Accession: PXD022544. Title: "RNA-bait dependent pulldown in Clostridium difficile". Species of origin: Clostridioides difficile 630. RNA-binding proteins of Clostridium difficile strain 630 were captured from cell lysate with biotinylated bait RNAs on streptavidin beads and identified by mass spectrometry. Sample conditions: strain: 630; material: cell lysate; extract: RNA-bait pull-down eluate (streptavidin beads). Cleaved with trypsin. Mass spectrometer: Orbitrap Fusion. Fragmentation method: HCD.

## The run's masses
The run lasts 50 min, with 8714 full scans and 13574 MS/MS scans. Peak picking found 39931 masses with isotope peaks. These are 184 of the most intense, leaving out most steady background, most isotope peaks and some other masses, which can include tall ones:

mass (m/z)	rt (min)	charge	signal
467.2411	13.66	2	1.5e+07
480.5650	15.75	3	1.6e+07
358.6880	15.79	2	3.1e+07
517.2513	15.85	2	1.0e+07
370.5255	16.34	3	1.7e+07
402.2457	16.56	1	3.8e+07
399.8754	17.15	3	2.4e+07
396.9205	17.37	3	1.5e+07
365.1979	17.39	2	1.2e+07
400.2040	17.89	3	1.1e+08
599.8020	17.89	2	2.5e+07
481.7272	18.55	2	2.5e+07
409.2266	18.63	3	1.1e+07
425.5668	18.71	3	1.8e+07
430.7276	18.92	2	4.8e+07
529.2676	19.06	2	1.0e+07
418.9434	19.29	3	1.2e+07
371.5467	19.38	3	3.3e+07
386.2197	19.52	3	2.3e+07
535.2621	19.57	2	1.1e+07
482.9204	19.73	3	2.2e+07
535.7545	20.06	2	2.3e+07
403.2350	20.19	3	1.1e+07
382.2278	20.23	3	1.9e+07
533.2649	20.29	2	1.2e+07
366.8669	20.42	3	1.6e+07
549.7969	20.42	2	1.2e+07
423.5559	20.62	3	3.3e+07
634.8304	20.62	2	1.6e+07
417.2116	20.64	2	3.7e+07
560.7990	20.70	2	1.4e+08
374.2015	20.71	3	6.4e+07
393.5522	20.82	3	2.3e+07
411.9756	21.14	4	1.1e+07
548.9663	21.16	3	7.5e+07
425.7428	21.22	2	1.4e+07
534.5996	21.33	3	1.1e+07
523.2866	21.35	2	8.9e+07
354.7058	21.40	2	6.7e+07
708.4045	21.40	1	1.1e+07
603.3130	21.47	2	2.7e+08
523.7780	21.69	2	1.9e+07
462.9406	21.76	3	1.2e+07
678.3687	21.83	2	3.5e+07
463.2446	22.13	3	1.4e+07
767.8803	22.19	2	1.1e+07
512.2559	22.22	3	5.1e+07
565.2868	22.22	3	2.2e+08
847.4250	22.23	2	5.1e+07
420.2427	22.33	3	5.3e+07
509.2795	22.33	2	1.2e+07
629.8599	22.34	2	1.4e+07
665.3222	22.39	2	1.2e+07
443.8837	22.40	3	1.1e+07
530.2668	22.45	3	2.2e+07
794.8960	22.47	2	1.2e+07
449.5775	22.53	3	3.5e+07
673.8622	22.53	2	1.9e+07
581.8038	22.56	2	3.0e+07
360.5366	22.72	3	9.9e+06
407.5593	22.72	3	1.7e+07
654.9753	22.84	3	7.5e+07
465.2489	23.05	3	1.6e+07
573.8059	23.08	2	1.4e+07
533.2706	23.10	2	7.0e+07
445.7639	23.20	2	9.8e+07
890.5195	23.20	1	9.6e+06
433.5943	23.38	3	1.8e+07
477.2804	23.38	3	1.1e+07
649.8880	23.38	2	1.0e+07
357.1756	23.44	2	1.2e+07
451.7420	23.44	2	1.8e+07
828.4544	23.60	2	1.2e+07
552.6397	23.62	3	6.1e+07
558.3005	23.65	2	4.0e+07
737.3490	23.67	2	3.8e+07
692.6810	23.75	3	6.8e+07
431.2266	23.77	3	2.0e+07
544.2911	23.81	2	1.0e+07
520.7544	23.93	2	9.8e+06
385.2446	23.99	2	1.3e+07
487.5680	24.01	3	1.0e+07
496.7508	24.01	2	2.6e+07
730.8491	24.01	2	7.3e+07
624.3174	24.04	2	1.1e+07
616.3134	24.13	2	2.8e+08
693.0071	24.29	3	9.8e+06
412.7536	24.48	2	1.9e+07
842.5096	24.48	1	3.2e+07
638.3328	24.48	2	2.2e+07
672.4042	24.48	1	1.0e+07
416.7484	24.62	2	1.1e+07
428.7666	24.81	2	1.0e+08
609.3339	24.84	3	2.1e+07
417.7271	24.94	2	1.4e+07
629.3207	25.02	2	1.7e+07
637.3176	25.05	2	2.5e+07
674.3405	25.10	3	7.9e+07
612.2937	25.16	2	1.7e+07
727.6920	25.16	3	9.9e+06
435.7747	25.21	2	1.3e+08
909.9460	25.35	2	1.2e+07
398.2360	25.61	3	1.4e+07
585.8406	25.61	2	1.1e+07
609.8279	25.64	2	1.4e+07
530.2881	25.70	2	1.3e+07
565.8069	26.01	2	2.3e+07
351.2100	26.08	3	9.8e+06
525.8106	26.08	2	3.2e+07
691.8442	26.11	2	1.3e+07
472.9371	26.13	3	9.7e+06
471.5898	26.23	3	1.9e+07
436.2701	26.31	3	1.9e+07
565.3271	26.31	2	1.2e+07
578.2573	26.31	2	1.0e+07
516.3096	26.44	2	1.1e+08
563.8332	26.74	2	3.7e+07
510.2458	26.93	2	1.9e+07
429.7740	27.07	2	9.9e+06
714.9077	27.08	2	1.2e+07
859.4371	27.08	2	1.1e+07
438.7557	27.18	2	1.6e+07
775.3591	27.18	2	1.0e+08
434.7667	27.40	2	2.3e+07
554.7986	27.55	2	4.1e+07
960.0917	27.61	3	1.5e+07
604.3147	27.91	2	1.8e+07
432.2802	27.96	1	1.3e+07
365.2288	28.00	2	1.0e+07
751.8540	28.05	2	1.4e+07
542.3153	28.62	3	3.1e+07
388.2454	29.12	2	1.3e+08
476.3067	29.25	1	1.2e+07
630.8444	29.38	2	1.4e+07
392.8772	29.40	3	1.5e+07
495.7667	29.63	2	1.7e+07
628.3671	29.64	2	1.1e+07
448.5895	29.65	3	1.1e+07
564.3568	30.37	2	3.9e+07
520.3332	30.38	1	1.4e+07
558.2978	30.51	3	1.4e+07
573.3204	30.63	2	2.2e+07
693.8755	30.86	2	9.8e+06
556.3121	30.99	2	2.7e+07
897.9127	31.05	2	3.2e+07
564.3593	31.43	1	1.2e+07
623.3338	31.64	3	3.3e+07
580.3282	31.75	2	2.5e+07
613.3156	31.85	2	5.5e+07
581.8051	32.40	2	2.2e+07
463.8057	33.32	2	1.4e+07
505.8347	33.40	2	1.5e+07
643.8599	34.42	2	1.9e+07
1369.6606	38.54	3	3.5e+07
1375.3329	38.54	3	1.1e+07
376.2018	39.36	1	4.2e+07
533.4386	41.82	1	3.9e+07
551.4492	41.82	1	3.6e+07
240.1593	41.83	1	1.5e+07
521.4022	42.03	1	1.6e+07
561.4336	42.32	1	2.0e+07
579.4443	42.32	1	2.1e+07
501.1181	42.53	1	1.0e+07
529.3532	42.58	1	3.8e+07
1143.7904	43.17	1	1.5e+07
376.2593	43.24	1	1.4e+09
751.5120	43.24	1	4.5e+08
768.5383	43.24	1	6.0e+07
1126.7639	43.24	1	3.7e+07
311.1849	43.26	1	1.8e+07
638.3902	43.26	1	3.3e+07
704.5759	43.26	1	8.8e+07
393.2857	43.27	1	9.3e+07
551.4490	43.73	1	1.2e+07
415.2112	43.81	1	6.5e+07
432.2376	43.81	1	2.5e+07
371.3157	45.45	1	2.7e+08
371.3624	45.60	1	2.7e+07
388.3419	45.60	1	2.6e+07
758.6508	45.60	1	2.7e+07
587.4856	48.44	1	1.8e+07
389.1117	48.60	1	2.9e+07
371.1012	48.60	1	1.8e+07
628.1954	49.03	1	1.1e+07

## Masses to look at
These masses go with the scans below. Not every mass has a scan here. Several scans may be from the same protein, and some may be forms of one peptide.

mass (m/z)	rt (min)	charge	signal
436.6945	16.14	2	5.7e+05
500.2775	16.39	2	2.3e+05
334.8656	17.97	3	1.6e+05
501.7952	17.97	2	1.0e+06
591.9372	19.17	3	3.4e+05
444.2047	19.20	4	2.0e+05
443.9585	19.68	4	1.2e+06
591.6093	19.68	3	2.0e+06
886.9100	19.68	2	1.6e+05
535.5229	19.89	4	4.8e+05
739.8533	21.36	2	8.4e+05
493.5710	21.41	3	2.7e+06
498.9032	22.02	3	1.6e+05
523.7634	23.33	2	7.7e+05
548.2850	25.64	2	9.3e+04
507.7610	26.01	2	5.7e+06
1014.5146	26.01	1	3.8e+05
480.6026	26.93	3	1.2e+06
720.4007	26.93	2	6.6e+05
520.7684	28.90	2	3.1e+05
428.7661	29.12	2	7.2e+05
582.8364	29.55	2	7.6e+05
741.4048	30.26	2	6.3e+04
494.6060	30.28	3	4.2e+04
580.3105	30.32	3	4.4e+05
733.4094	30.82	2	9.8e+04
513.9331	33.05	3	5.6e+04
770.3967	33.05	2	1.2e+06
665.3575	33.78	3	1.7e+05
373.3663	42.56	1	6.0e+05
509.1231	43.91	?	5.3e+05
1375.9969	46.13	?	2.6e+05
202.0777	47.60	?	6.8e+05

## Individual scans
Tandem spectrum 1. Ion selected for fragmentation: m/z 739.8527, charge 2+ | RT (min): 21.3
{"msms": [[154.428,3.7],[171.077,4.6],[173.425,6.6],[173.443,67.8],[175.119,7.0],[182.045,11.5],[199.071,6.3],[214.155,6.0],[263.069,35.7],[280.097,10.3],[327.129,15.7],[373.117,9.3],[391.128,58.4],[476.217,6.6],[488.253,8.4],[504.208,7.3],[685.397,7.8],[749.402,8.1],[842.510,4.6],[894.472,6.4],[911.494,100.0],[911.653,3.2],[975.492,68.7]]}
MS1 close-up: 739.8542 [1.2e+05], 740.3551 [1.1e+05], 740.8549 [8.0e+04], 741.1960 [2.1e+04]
ID: DM(+15.99)QIPEGIKM(+15.99)ER 90%
From: Nucleotide-binding protein CD630_34000 (CD630_34000, Q180P8)
Interpreted peaks: 175.119 is y1, 199.071 is b2-CH4SO, 263.069 is b2, 327.129 is b3-CH4SO, 373.117 is b3-H2O, 391.128 is b3, 476.217 is a4, 488.253 is y8 2+, 504.208 is b4, 685.397 is y6-CH4SO, 749.402 is y6, 911.494 is y8-CH4SO, 975.492 is y8

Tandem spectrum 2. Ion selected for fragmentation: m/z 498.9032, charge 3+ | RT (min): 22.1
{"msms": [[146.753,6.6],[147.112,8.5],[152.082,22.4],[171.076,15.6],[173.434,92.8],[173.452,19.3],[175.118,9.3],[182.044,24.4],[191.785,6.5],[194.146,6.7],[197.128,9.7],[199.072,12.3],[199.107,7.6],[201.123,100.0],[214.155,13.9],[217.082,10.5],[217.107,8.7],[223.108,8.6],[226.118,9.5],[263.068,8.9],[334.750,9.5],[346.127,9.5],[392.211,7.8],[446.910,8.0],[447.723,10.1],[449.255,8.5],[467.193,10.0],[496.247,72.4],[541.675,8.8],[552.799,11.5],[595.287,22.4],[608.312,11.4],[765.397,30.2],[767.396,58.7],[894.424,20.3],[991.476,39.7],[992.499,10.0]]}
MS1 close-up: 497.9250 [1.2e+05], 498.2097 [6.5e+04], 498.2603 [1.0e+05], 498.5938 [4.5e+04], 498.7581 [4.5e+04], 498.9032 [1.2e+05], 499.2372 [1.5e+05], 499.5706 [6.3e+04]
Relative to scan 1, this peptide measures about 16.00 Da heavier. Recurring here: scan 1's b2 and y1. Moved by the same mass, divided by the ion's charge: that scan's y6 to 765.397, y8 to 991.476, y8 2+ to 496.247.
ID: DM(+15.99)QIPEGIKM(+31.99)ER 90%
From: Nucleotide-binding protein CD630_34000 (CD630_34000, Q180P8)
Interpreted peaks: 175.118 is y1, 199.072 is b2-CH4SO, 263.068 is b2, 447.723 is y7 2+, 467.193 is y3, 496.247 is y8 2+, 552.799 is y9 2+, 595.287 is y4, 608.312 is y10-NH3 2+, 765.397 is y6, 894.424 is y7, 991.476 is y8

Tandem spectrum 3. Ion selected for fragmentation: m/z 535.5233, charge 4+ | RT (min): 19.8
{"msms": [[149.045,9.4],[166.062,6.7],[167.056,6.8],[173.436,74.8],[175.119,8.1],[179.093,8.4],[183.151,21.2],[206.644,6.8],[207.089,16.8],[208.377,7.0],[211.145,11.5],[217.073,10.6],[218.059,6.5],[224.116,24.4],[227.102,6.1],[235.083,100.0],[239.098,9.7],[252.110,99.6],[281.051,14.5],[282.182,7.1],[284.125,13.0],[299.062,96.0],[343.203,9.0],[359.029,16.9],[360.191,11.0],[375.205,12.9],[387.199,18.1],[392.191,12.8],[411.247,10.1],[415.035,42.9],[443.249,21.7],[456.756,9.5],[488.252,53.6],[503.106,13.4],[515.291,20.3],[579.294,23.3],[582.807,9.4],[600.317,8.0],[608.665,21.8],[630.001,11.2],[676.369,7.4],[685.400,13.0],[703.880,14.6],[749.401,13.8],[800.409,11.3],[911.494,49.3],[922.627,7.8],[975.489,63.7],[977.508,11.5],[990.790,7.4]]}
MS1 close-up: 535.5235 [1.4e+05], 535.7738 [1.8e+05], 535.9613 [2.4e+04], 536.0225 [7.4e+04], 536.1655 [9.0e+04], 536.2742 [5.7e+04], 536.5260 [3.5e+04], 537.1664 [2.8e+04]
Compared with scan 1, this peptide measures about 660.37 Da heavier. The peaks in common include scan 1's y1, y6, y8 and y8 2+.
ID: NHPLAKDM(+15.99)QIPEGIKM(+15.99)ER 90%
From: Nucleotide-binding protein CD630_34000 (CD630_34000, Q180P8)
Interpreted peaks: 175.119 is y1, 224.116 is a2, 235.083 is b2-NH3, 252.110 is b2, 282.182 is internal-PLA, 284.125 is internal-PEG, 343.203 is y6-CH4SO 2+, 375.205 is y6 2+, 387.199 is y3-CH4SO, 488.252 is y8 2+, 579.294 is y4, 582.807 is b10 2+, 600.317 is y10-NH3 2+, 630.001 is y16 3+, 685.400 is y6-CH4SO, 749.401 is y6, 911.494 is y8-CH4SO, 975.489 is y8

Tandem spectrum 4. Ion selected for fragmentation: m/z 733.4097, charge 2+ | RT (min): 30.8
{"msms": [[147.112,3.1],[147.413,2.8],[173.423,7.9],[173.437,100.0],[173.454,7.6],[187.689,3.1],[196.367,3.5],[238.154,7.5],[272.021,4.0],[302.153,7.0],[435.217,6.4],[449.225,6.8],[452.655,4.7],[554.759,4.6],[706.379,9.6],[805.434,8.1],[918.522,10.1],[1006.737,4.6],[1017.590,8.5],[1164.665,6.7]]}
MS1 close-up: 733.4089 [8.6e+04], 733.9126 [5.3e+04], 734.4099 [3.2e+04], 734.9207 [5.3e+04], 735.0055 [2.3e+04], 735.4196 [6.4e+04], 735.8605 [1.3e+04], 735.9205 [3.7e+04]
ID: (+42.01)-MKFVIVTGLSGSGK 98%
From: Nucleotide-binding protein CD630_34000 (CD630_34000, Q180P8)
Interpreted peaks: 147.112 is y1, 302.153 is b2, 435.217 is y5, 449.225 is b3, 706.379 is y8, 805.434 is y9, 918.522 is b8, 1017.590 is y11, 1164.665 is y12

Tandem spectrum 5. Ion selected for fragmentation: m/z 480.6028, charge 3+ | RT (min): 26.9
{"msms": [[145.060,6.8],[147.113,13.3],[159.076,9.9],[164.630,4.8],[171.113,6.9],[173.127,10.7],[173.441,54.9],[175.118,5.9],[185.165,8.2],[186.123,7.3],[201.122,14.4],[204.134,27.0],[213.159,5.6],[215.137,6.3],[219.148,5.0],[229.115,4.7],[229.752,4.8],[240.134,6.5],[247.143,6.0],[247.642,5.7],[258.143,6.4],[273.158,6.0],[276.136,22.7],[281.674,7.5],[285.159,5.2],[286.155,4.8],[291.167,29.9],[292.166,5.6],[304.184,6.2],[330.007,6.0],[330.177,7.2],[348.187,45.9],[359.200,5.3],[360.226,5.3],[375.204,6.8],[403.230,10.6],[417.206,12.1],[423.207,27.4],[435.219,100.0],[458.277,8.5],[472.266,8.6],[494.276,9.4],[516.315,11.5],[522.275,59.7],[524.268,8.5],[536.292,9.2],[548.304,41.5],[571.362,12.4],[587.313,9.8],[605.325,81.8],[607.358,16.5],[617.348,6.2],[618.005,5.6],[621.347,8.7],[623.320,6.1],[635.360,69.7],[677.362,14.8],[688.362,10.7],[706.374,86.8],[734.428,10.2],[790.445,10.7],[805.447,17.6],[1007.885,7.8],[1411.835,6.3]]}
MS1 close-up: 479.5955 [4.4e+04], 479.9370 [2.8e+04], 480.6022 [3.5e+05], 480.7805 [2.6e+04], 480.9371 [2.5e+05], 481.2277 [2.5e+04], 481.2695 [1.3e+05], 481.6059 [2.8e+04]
Against scan 4, the neutral mass is about 26.02 Da lighter. The peaks in common include scan 4's y1, y5, y8 and y9. Moved by the same mass: scan 4's b2 to 276.136, b3 to 423.207.
ID: M(+15.99)KFVIVTGLSGSGK 99%
From: Nucleotide-binding protein CD630_34000 (CD630_34000, Q180P8)
Interpreted peaks: 145.060 is internal-SG, 147.113 is y1, 159.076 is internal-TG, 171.113 is internal-GL, 173.127 is internal-VT-CO, 185.165 is internal-VI-CO, 186.123 is y2-H2O, 201.122 is internal-VT, 204.134 is y2, 213.159 is internal-VI, 219.148 is internal-FV-CO, 240.134 is internal-VTG-H2O, 247.143 is internal-FV, 258.143 is internal-VTG, 273.158 is y3-H2O, 276.136 is b2, 291.167 is y3, 330.177 is y4-H2O, 348.187 is y4, 359.200 is b6-NH3 2+, 360.226 is internal-FVI, 417.206 is y5-H2O, 423.207 is b3, 435.219 is y5, 458.277 is b4-CH4SO, 522.275 is b4, 548.304 is y6, 571.362 is b5-CH4SO, 587.313 is y7-H2O, 605.325 is y7, 617.348 is b5-H2O, 635.360 is b5, 688.362 is y8-H2O, 706.374 is y8, 734.428 is b6, 805.447 is y9

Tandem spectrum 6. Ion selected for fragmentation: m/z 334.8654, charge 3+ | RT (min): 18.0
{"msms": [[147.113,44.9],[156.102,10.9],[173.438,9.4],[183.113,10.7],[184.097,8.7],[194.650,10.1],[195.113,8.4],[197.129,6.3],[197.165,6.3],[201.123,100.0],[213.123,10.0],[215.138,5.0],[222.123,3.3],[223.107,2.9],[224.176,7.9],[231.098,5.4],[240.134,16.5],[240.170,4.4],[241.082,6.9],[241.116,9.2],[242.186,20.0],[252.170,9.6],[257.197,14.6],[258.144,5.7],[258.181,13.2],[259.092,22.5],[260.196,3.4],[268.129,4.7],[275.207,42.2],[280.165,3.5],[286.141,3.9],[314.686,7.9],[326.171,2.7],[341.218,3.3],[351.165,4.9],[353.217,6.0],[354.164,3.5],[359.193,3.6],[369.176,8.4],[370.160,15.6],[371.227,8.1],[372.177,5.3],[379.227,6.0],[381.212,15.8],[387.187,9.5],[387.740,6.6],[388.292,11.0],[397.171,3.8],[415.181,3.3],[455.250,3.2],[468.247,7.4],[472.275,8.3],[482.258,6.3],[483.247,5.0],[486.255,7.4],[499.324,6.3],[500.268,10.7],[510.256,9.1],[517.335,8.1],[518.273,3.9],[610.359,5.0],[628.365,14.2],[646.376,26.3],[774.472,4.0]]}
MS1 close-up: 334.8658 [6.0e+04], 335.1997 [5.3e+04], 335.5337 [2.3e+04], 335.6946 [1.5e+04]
ID: DLKEEIKK 99%
From: Nucleotide-binding protein CD630_34000 (CD630_34000, Q180P8)
Interpreted peaks: 147.113 is y1, 194.650 is y3 2+, 201.123 is a2, 231.098 is internal-EE-CO, 240.134 is internal-KE-H2O, 241.082 is internal-EE-H2O, 242.186 is internal-LK, 257.197 is y2-H2O, 258.144 is internal-KE, 258.181 is y2-NH3, 259.092 is internal-EE, 275.207 is y2, 314.686 is y5-H2O 2+, 353.217 is internal-LKE-H2O, 354.164 is internal-EEI-H2O, 369.176 is internal-KEE-H2O, 371.227 is internal-LKE, 372.177 is internal-EEI, 379.227 is y6-NH3 2+, 387.187 is internal-KEE, 387.740 is y6 2+, 388.292 is y3, 468.247 is b4-H2O, 486.255 is b4, 499.324 is y4-H2O, 500.268 is internal-LKEE, 517.335 is y4, 628.365 is y5-H2O, 646.376 is y5, 774.472 is y6

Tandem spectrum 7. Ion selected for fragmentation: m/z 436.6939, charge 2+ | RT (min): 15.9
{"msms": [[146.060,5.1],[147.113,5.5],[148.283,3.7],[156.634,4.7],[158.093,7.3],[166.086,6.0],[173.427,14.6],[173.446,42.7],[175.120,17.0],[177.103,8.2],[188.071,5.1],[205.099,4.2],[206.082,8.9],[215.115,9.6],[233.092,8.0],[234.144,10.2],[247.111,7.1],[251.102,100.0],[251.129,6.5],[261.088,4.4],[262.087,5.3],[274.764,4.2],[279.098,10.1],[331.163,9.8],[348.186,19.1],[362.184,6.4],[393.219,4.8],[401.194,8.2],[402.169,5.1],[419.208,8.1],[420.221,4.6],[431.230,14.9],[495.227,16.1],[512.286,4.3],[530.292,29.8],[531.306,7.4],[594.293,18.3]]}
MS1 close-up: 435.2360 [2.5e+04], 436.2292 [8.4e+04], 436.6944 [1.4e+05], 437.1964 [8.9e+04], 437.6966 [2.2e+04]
ID: DYVM(+15.99)NSK 90%
From: Nucleotide-binding protein CD630_34000 (CD630_34000, Q180P8)
Interpreted peaks: 147.113 is y1, 234.144 is y2, 247.111 is internal-VM(+15.99), 251.102 is a2, 261.088 is b2-H2O, 262.087 is internal-M(+15.99)N, 279.098 is b2, 331.163 is y3-NH3, 348.186 is y3, 495.227 is y4, 530.292 is y5-CH4SO, 594.293 is y5

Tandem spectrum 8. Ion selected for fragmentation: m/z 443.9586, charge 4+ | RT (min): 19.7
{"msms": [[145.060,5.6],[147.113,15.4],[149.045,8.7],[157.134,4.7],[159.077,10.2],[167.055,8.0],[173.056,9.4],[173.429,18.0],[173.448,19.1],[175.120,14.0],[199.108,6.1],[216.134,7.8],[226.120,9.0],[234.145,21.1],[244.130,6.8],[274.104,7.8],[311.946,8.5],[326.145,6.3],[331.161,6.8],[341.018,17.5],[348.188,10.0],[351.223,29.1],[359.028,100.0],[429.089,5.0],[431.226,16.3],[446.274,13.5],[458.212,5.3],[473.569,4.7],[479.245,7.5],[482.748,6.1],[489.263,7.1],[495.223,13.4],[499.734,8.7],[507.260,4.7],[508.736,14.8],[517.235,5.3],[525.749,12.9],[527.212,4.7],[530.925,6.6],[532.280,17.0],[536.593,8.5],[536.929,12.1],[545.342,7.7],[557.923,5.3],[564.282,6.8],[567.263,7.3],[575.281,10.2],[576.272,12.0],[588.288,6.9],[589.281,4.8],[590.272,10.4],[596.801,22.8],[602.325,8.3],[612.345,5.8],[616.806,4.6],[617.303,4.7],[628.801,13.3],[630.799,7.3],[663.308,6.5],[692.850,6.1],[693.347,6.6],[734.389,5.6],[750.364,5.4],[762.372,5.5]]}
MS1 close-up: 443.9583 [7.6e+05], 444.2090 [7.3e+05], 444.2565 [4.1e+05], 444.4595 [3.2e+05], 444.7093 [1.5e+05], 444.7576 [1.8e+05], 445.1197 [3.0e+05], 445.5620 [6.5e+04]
Against scan 7, this peptide measures about 900.43 Da heavier. Recurring here: scan 7's y1, y2, y3 and y4.
ID: TGDDKEVRDYVM(+15.99)NSK 99%
From: Nucleotide-binding protein CD630_34000 (CD630_34000, Q180P8)
Interpreted peaks: 147.113 is y1, 159.077 is b2, 216.134 is y2-H2O, 234.145 is y2, 274.104 is b3, 331.161 is y3-NH3, 348.188 is y3, 431.226 is y4-CH4SO, 495.223 is y4, 499.734 is b9-H2O 2+, 508.736 is b9 2+, 532.280 is y9-CH4SO 2+, 557.923 is y14 3+, 564.282 is y9 2+, 590.272 is b10 2+, 596.801 is y10-CH4SO 2+, 628.801 is y10 2+, 630.799 is b11-H2O 2+, 692.850 is y11 2+, 693.347 is y11 2+ isotope, 750.364 is y12 2+

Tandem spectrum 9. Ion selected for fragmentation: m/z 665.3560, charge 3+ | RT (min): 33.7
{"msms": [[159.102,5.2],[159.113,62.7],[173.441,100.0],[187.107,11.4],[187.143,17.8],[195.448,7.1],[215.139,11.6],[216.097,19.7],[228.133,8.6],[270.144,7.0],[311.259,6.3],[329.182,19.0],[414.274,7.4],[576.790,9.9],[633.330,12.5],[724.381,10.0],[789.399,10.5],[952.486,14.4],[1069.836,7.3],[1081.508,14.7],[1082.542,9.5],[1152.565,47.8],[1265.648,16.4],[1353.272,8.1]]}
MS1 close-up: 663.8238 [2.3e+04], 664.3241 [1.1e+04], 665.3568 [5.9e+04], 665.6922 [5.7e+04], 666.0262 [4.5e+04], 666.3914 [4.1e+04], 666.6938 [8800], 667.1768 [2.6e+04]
ID: SVTITNLIAEDLSNKGYR 90%
From: Nucleotide-binding protein CD630_34000 (CD630_34000, Q180P8)
Interpreted peaks: 159.113 is a2, 187.107 is b2, 187.143 is internal-TI-CO, 215.139 is internal-TI, 216.097 is internal-TN, 228.133 is internal-NL, 270.144 is b3-H2O, 329.182 is internal-ITN, 576.790 is y10 2+, 633.330 is y11 2+, 724.381 is y6, 952.486 is y8, 1081.508 is y9, 1152.565 is y10, 1265.648 is y11

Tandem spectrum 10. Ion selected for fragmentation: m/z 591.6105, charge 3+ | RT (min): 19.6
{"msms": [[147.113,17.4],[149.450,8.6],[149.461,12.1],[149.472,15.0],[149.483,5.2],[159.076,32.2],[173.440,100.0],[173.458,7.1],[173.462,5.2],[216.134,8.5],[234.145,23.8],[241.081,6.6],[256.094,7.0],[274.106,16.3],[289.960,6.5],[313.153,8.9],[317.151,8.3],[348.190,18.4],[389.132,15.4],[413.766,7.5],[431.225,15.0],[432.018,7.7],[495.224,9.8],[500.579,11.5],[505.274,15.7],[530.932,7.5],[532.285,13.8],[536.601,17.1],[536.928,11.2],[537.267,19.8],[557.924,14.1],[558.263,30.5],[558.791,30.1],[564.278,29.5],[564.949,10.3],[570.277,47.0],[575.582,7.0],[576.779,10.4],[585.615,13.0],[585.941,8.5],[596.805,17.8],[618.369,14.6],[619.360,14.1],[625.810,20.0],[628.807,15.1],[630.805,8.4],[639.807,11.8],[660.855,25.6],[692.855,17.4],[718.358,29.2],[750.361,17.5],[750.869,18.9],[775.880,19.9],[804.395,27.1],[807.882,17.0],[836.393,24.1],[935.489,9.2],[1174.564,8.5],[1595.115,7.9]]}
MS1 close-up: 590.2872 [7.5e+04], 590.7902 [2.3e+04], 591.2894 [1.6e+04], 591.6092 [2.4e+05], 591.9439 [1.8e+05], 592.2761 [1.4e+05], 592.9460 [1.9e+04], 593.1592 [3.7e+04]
Same neutral mass as scan 8, at another charge and at about the same time. The peaks in common include that scan's y1, y2, y3, y4, y9 2+, y10 2+, y11 2+ and y12 2+.
ID: TGDDKEVRDYVM(+15.99)NSK 99%
From: Nucleotide-binding protein CD630_34000 (CD630_34000, Q180P8)
Interpreted peaks: 147.113 is y1, 159.076 is b2, 216.134 is y2-H2O, 234.145 is y2, 256.094 is b3-H2O, 274.106 is b3, 348.190 is y3, 389.132 is b4, 431.225 is y4-CH4SO, 495.224 is y4, 500.579 is y12 3+, 532.285 is y9-CH4SO 2+, 564.278 is y9 2+, 570.277 is parent-CH4SO 3+, 585.615 is parent-H2O 3+, 585.941 is parent-NH3 3+, 596.805 is y10-CH4SO 2+, 628.807 is y10 2+, 630.805 is b11-H2O 2+, 639.807 is b11 2+, 660.855 is y11-CH4SO 2+, 692.855 is y11 2+, 750.361 is y12 2+, 750.869 is y12 2+ isotope, 775.880 is y13-CH4SO 2+, 804.395 is y14-CH4SO 2+, 807.882 is y13 2+, 836.393 is y14 2+

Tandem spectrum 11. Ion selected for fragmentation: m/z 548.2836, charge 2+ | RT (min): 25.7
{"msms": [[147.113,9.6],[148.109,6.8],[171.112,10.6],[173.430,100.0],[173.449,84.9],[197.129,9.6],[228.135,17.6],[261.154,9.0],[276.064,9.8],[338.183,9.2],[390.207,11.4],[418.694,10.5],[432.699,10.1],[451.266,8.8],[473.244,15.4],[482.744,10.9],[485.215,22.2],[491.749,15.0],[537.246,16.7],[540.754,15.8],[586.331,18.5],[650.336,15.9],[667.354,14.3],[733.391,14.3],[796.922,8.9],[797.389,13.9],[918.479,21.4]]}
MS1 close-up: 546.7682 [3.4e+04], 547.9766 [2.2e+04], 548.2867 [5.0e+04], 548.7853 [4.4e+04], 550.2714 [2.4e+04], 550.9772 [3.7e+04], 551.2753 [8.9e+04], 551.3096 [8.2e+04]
ID: LGGAFIM(+15.99)GTGR 99%
From: NAD-dependent malic enzyme (CD630_10050, Q18AK8)
Interpreted peaks: 171.112 is b2, 228.135 is b3, 390.207 is y4, 473.244 is y5-CH4SO, 482.744 is y10-H2O 2+, 491.749 is y10 2+, 537.246 is y5, 586.331 is y6-CH4SO, 650.336 is y6, 797.389 is y7, 918.479 is y10-CH4SO

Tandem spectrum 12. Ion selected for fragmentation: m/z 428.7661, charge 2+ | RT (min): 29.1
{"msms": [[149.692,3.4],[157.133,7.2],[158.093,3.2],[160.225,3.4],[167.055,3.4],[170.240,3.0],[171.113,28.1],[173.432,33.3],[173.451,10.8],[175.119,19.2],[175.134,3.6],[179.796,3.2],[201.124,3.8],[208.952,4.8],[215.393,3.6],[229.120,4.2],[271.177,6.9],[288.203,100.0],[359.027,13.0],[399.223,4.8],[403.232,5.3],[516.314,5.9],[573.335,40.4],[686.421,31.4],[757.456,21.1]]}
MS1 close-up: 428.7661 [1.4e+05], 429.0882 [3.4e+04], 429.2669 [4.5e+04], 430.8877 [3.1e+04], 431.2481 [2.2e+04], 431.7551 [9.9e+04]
ID: VALGIDIR 99%
From: Nucleotide-binding protein CD630_34000 (CD630_34000, Q180P8)
Interpreted peaks: 158.093 is y1-NH3, 171.113 is b2, 175.119 is y1, 201.124 is internal-ID-CO, 229.120 is internal-ID, 271.177 is y2-NH3, 288.203 is y2, 399.223 is internal-LGID, 403.232 is y3, 516.314 is y4, 573.335 is y5, 686.421 is y6, 757.456 is y7

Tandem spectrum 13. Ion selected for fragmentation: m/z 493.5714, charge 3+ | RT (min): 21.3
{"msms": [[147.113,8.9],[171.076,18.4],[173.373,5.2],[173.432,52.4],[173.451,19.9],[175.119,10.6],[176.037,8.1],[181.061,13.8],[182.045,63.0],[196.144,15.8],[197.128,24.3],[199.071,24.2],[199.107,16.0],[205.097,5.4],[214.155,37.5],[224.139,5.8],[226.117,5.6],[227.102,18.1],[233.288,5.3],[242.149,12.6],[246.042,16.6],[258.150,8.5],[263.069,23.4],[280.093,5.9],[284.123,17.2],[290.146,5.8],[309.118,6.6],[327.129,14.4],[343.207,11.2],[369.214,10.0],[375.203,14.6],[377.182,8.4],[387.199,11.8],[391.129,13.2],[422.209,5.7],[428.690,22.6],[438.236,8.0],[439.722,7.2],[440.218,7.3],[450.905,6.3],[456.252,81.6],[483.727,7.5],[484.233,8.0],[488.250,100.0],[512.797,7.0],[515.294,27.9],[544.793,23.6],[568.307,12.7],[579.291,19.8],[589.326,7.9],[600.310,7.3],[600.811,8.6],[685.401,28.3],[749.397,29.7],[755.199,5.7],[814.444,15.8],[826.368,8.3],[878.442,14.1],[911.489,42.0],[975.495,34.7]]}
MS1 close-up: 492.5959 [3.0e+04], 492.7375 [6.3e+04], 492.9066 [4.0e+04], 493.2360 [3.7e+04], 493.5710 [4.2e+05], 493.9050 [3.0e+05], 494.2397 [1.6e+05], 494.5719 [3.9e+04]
Same neutral mass as scan 1, in a different charge state and at about the same time. Recurring here: scan 1's b2, b3, y1, y6, y8 and y8 2+.
ID: DM(+15.99)QIPEGIKM(+15.99)ER 99%
From: Nucleotide-binding protein CD630_34000 (CD630_34000, Q180P8)
Interpreted peaks: 175.119 is y1, 199.071 is b2-CH4SO, 258.150 is y4-CH4SO 2+, 263.069 is b2, 284.123 is internal-PEG, 290.146 is y4 2+, 327.129 is b3-CH4SO, 375.203 is y6 2+, 387.199 is y3-CH4SO, 391.129 is b3, 439.722 is y7 2+, 456.252 is y8-CH4SO 2+, 488.250 is y8 2+, 512.797 is y9-CH4SO 2+, 515.294 is y4-CH4SO, 544.793 is y9 2+, 579.291 is y4, 600.310 is y10-NH3 2+, 600.811 is y10-NH3 2+ isotope, 685.401 is y6-CH4SO, 749.397 is y6, 814.444 is y7-CH4SO, 878.442 is y7, 911.489 is y8-CH4SO, 975.495 is y8

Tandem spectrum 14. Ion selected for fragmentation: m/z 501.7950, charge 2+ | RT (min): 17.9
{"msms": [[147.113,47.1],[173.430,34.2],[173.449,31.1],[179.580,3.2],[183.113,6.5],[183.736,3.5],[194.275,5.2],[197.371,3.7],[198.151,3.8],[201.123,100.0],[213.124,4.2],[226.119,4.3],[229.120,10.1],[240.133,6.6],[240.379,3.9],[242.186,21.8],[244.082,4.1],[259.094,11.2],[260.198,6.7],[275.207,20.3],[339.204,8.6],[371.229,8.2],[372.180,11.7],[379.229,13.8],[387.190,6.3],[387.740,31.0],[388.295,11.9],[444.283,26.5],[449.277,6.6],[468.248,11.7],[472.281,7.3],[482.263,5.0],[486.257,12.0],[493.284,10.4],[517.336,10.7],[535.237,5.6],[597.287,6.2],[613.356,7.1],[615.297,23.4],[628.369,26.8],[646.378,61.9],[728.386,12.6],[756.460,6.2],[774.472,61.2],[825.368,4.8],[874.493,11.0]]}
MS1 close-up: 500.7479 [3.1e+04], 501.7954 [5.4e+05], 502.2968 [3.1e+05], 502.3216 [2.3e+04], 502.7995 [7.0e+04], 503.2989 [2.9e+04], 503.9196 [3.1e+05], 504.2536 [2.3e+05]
Same neutral mass as scan 6, in a different charge state and at about the same time. The peaks in common include that scan's b4, y1, y2, y3, y4, y5, y6 and y6 2+.
ID: DLKEEIKK 99%
From: Nucleotide-binding protein CD630_34000 (CD630_34000, Q180P8)
Interpreted peaks: 147.113 is y1, 201.123 is a2, 229.120 is b2, 242.186 is internal-LK, 259.094 is internal-EE, 275.207 is y2, 339.204 is b3-H2O, 371.229 is internal-LKE, 372.180 is internal-EEI, 379.229 is y6-NH3 2+, 387.190 is internal-KEE, 387.740 is y6 2+, 388.295 is y3, 444.283 is y7 2+, 468.248 is b4-H2O, 486.257 is b4, 493.284 is parent-NH3 2+, 517.336 is y4, 597.287 is b5-H2O, 615.297 is b5, 628.369 is y5-H2O, 646.378 is y5, 728.386 is b6, 756.460 is y6-H2O, 774.472 is y6

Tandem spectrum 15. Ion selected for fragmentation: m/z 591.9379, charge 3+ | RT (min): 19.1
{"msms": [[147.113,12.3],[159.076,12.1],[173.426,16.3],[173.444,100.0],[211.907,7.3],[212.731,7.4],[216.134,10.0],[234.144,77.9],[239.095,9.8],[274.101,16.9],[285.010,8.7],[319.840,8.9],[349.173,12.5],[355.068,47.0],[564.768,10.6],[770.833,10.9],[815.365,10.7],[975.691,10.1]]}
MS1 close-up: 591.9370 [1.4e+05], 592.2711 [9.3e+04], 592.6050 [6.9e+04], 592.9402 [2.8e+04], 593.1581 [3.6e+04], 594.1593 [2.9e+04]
Relative to scan 10, the neutral mass is about 0.98 Da heavier. Recurring here: scan 10's b2, b3, y1 and y2. Shifted by that mass, divided by the ion's charge: scan 10's y3 to 349.173, y9 2+ to 564.768.
ID: TGDDKEVRDYVM(+15.99)N(+0.98)SK 90%
From: Nucleotide-binding protein CD630_34000 (CD630_34000, Q180P8)
Interpreted peaks: 147.113 is y1, 159.076 is b2, 216.134 is y2-H2O, 234.144 is y2, 274.101 is b3, 349.173 is y3, 564.768 is y9 2+, 770.833 is b13 2+

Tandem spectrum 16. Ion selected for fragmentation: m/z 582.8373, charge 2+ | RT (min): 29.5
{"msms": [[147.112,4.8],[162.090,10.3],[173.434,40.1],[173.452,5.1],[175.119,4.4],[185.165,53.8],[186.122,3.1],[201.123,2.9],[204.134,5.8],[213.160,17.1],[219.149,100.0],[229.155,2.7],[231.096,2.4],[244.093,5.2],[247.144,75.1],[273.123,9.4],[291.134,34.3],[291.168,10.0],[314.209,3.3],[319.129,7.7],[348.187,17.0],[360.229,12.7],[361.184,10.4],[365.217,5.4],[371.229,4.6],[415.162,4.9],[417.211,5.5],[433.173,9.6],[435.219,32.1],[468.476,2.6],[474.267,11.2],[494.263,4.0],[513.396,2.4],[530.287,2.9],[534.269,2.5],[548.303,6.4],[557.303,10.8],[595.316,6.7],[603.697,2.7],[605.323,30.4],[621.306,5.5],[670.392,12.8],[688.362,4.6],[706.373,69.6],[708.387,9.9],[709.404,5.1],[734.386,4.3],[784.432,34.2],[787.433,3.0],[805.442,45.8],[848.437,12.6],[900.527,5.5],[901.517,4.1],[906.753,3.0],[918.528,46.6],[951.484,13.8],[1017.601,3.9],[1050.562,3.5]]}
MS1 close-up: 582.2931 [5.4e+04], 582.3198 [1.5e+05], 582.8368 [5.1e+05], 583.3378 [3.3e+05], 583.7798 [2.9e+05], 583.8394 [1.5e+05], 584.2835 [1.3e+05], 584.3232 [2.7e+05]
Against scan 5, this peptide measures about 275.13 Da lighter. Recurring here: scan 5's y2, y3, y4, y5, y6, y7, y8 and y9. Shifted by that mass: scan 5's b4 to 247.144 (b2 here), b5 to 360.229 (b3 here).
ID: FVIVTGLSGSGK 99%
From: Nucleotide-binding protein CD630_34000 (CD630_34000, Q180P8)
Interpreted peaks: 147.112 is y1, 185.165 is internal-VI-CO, 186.122 is y2-H2O, 201.123 is internal-VT, 204.134 is y2, 213.160 is internal-VI, 219.149 is a2, 247.144 is b2, 291.168 is y3, 314.209 is internal-IVT, 348.187 is y4, 360.229 is b3, 371.229 is internal-IVTG, 417.211 is y5-H2O, 435.219 is y5, 530.287 is y6-H2O, 548.303 is y6, 605.323 is y7, 688.362 is y8-H2O, 706.373 is y8, 787.433 is y9-H2O, 805.442 is y9, 918.528 is y10, 1017.601 is y11

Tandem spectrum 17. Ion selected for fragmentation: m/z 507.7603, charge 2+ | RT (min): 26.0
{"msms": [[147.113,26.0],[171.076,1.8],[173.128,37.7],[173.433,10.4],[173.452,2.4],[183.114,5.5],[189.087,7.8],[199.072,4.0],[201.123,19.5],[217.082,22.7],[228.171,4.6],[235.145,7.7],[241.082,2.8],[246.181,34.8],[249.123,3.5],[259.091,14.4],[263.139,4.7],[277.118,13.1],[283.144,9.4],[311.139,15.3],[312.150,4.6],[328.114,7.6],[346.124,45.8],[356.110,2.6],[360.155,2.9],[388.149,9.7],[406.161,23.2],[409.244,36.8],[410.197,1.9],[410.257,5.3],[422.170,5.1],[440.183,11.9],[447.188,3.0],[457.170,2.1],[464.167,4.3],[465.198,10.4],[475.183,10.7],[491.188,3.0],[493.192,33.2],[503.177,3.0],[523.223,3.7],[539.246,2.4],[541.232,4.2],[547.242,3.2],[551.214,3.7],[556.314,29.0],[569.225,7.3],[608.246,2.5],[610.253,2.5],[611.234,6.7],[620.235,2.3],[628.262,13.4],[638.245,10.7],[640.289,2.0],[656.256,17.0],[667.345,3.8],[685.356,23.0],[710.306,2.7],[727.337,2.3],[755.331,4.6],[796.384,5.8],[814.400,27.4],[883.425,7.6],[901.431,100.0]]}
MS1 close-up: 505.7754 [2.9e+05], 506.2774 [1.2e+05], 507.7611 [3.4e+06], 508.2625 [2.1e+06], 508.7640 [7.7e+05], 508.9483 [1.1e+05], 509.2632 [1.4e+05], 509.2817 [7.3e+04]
ID: ISEEFYVK 99%
From: Nucleotide-binding protein CD630_34000 (CD630_34000, Q180P8)
Interpreted peaks: 147.113 is y1, 173.128 is a2, 183.114 is b2-H2O, 189.087 is internal-SE-CO, 199.072 is internal-SE-H2O, 201.123 is b2, 217.082 is internal-SE, 228.171 is y2-H2O, 235.145 is internal-YV-CO, 241.082 is internal-EE-H2O, 246.181 is y2, 249.123 is internal-EF-CO, 259.091 is internal-EE, 263.139 is internal-YV, 277.118 is internal-EF, 283.144 is internal-FY-CO, 311.139 is internal-FY, 328.114 is internal-SEE-H2O, 346.124 is internal-SEE, 388.149 is internal-EEF-H2O, 406.161 is internal-EEF, 409.244 is y3, 422.170 is internal-EFY-H2O, 440.183 is internal-EFY, 493.192 is internal-SEEF, 556.314 is y4, 569.225 is internal-EEFY, 667.345 is y5-H2O, 685.356 is y5, 796.384 is y6-H2O, 814.400 is y6, 883.425 is y7-H2O, 901.431 is y7

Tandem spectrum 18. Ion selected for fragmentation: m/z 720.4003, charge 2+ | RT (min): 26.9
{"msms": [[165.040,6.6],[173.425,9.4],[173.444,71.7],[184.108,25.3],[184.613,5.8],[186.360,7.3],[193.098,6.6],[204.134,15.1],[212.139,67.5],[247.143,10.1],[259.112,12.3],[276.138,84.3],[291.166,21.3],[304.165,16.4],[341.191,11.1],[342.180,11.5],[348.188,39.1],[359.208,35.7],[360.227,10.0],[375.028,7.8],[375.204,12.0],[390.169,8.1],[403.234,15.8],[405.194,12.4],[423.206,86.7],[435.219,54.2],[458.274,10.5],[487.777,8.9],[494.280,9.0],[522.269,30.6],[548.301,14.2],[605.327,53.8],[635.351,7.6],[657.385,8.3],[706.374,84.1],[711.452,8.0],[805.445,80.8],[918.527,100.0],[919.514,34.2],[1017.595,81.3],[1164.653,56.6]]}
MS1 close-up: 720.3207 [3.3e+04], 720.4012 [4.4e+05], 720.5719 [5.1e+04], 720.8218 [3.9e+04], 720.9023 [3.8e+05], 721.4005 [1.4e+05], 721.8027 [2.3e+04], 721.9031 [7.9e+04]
Same neutral mass as scan 5, at another charge and at about the same time. The peaks in common include that scan's y2, y3, y4, y5, y6, y7, y8 and y9.
ID: M(+15.99)KFVIVTGLSGSGK 99%
From: Nucleotide-binding protein CD630_34000 (CD630_34000, Q180P8)
Interpreted peaks: 204.134 is y2, 212.139 is b2-CH4SO, 247.143 is internal-FV, 259.112 is b2-NH3, 276.138 is b2, 291.166 is y3, 348.188 is y4, 359.208 is b3-CH4SO, 360.227 is internal-FVI, 405.194 is b3-H2O, 423.206 is b3, 435.219 is y5, 458.274 is b4-CH4SO, 494.280 is a4, 522.269 is b4, 548.301 is y6, 605.327 is y7, 635.351 is b5, 706.374 is y8, 805.445 is y9, 918.527 is y10, 1017.595 is y11, 1164.653 is y12

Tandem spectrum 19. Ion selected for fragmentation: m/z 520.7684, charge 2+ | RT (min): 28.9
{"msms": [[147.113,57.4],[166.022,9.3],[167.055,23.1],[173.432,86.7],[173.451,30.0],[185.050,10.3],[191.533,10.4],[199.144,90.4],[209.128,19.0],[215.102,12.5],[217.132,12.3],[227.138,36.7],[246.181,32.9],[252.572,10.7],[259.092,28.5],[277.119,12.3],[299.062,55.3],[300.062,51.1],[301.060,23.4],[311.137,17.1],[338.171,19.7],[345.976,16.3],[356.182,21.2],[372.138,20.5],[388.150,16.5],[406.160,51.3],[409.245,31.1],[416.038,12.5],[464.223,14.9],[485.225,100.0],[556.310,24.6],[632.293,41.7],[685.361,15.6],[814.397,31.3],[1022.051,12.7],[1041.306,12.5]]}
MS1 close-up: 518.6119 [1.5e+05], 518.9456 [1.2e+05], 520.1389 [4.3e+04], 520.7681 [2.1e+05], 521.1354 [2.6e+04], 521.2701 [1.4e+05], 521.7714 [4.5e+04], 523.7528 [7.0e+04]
Compared with scan 17, this peptide measures about 26.02 Da heavier. The peaks in common include that scan's y1, y2, y3, y4, y5 and y6. Shifted by that mass: scan 17's b2 to 227.138.
ID: (+26.02)-ISEEFYVK 90%
From: Nucleotide-binding protein CD630_34000 (CD630_34000, Q180P8)
Interpreted peaks: 147.113 is y1, 199.144 is a2, 209.128 is b2-H2O, 227.138 is b2, 246.181 is y2, 259.092 is internal-EE, 277.119 is internal-EF, 311.137 is internal-FY, 338.171 is b3-H2O, 356.182 is b3, 388.150 is internal-EEF-H2O, 406.160 is internal-EEF, 409.245 is y3, 485.225 is b4, 556.310 is y4, 632.293 is b5, 685.361 is y5, 814.397 is y6

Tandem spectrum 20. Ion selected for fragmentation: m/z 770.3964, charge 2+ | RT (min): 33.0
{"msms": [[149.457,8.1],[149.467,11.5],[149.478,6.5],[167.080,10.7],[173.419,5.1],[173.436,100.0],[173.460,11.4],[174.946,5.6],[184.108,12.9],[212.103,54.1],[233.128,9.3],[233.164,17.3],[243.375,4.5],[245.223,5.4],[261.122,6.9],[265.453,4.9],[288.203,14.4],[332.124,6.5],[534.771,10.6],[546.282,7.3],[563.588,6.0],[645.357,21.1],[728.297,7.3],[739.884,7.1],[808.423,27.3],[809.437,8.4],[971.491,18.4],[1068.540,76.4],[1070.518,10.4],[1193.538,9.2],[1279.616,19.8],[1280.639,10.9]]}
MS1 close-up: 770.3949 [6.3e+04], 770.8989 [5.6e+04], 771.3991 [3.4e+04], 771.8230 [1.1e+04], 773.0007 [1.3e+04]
ID: FLPNPYYVEELR 99%
From: Nucleotide-binding protein CD630_34000 (CD630_34000, Q180P8)
Interpreted peaks: 233.164 is a2, 288.203 is y2, 534.771 is y8 2+, 546.282 is y4, 645.357 is y5, 808.423 is y6, 971.491 is y7, 1068.540 is y8, 1279.616 is y10

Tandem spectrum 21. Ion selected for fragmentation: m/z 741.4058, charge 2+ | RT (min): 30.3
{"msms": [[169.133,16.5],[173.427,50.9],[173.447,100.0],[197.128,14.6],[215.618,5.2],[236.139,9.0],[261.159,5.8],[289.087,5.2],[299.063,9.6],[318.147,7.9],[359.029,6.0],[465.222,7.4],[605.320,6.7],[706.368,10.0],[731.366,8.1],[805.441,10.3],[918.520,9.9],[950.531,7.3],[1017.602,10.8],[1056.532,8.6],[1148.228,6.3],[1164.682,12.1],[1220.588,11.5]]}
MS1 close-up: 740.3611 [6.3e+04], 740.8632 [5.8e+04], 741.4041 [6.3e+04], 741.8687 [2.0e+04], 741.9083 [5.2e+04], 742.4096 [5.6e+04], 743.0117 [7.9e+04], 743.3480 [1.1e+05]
Relative to scan 4, this peptide measures about 15.99 Da heavier. Shared peaks include scan 4's y8, y9, y11 and y12. Shifted by that mass: scan 4's b2 to 318.147, b3 to 465.222.
ID: (+42.01)-M(+15.99)KFVIVTGLSGSGK 90%
From: Nucleotide-binding protein CD630_34000 (CD630_34000, Q180P8)
Interpreted peaks: 318.147 is b2, 465.222 is b3, 605.320 is y7, 706.368 is y8, 805.441 is y9, 918.520 is y10, 1017.602 is y11, 1164.682 is y12

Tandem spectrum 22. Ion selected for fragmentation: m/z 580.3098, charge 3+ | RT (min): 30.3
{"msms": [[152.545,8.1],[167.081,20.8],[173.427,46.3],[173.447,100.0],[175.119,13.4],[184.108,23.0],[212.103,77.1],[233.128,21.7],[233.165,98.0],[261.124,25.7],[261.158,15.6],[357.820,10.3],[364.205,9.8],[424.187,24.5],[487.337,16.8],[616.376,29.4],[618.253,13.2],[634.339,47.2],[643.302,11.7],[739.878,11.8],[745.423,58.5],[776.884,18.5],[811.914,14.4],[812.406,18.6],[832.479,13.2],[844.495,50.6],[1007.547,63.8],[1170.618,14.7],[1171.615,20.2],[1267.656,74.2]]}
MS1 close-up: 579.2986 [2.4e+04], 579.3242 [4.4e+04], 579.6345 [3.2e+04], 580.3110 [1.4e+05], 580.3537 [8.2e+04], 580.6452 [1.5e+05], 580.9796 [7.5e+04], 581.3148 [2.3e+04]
Relative to scan 20, the neutral mass is about 199.13 Da heavier. Moved by the same mass: scan 20's y2 to 487.337 (y4 here), y4 to 745.423 (y6 here), y5 to 844.495 (y7 here), y6 to 1007.547 (y8 here), y7 to 1170.618 (y9 here).
ID: FLPNPYYVEELRAK 99%
From: Nucleotide-binding protein CD630_34000 (CD630_34000, Q180P8)
Interpreted peaks: 184.108 is internal-PN-CO, 212.103 is internal-PN, 233.128 is internal-PY-CO, 233.165 is a2, 261.124 is internal-PY, 261.158 is b2, 364.205 is y6-H2O 2+, 424.187 is internal-PYY, 487.337 is y4, 616.376 is y5, 634.339 is y10 2+, 739.878 is y12 2+, 745.423 is y6, 844.495 is y7, 1007.547 is y8, 1170.618 is y9, 1171.615 is y9 isotope, 1267.656 is y10

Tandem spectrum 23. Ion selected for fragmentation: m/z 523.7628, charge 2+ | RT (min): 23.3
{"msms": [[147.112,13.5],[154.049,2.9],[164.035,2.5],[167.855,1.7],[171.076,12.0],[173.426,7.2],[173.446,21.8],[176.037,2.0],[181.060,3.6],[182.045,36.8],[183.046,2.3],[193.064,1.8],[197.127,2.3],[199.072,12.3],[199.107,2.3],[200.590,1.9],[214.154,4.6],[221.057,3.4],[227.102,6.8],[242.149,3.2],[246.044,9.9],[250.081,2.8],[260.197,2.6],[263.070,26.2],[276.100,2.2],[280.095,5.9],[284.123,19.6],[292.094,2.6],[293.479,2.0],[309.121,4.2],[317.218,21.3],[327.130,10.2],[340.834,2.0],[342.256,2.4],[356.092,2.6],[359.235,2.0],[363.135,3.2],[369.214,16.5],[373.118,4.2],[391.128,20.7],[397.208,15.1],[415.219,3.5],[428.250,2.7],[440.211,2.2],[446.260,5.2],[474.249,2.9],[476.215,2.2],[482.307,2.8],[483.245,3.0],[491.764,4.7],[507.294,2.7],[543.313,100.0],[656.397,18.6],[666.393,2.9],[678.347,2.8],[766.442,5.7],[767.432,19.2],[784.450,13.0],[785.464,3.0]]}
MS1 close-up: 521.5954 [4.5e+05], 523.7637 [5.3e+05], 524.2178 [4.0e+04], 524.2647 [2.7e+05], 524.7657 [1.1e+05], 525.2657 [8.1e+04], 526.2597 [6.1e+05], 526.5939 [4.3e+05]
Compared with scan 1, the neutral mass is about 432.18 Da lighter. Shared peaks include scan 1's b2 and b3. Shifted by that mass: scan 1's y6 to 317.218 (y3 here), y8 to 543.313 (y5 here).
ID: DM(+15.99)QIPEGIK 99%
From: Nucleotide-binding protein CD630_34000 (CD630_34000, Q180P8)
Interpreted peaks: 147.112 is y1, 199.072 is b2-CH4SO, 199.107 is internal-PE-CO, 214.154 is internal-QI-CO, 227.102 is internal-PE, 242.149 is internal-QI, 260.197 is y2, 263.070 is b2, 276.100 is internal-M(+15.99)Q, 284.123 is internal-PEG, 317.218 is y3, 327.130 is b3-CH4SO, 363.135 is a3, 373.118 is b3-H2O, 391.128 is b3, 397.208 is internal-IPEG, 428.250 is y4-H2O, 440.211 is b4-CH4SO, 446.260 is y4, 491.764 is parent-CH4SO 2+, 543.313 is y5, 656.397 is y6, 766.442 is y7-H2O, 767.432 is y7-NH3, 784.450 is y7

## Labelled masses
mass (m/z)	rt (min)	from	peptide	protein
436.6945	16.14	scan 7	DYVM(+15.99)NSK	CD630_34000
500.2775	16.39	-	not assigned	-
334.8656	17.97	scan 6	DLKEEIKK	CD630_34000
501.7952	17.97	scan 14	DLKEEIKK	CD630_34000
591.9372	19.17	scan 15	TGDDKEVRDYVM(+15.99)N(+0.98)SK	CD630_34000
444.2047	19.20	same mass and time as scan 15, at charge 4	TGDDKEVRDYVM(+15.99)N(+0.98)SK	CD630_34000
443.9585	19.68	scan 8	TGDDKEVRDYVM(+15.99)NSK	CD630_34000
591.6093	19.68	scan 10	TGDDKEVRDYVM(+15.99)NSK	CD630_34000
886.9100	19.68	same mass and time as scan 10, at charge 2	TGDDKEVRDYVM(+15.99)NSK	CD630_34000
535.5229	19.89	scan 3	NHPLAKDM(+15.99)QIPEGIKM(+15.99)ER	CD630_34000
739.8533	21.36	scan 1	DM(+15.99)QIPEGIKM(+15.99)ER	CD630_34000
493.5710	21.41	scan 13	DM(+15.99)QIPEGIKM(+15.99)ER	CD630_34000
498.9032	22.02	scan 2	DM(+15.99)QIPEGIKM(+31.99)ER	CD630_34000
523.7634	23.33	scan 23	DM(+15.99)QIPEGIK	CD630_34000
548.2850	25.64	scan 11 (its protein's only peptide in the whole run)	LGGAFIM(+15.99)GTGR	NAD-dependent malic enzyme (Q18AK8) (rests on one peptide)
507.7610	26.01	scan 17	ISEEFYVK	CD630_34000
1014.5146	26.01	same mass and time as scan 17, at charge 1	ISEEFYVK	CD630_34000
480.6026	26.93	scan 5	M(+15.99)KFVIVTGLSGSGK	CD630_34000
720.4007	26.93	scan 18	M(+15.99)KFVIVTGLSGSGK	CD630_34000
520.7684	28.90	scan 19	(+26.02)-ISEEFYVK	CD630_34000
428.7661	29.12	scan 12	VALGIDIR	CD630_34000
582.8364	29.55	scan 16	FVIVTGLSGSGK	CD630_34000
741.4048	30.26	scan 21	(+42.01)-M(+15.99)KFVIVTGLSGSGK	CD630_34000
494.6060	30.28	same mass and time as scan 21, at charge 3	(+42.01)-M(+15.99)KFVIVTGLSGSGK	CD630_34000
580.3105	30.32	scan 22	FLPNPYYVEELRAK	CD630_34000
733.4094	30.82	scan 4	(+42.01)-MKFVIVTGLSGSGK	CD630_34000
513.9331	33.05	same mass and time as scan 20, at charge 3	FLPNPYYVEELR	CD630_34000
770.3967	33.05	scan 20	FLPNPYYVEELR	CD630_34000
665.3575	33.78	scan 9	SVTITNLIAEDLSNKGYR	CD630_34000
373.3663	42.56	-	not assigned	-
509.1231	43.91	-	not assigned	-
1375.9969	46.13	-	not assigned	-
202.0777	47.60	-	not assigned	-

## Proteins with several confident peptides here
- Scans 1, 2, 3, 4, 5, 6, 7, 8, 9, 10, 12, 13, 14, 15, 16, 17, 18, 19, 20, 21, 22 and 23: 13 peptides of Nucleotide-binding protein CD630_34000 (CD630_34000, Q180P8). These scans cover residues 1-14, 54-61, 105-122, 145-152, 188-224 and 257-274 of its 285 residues.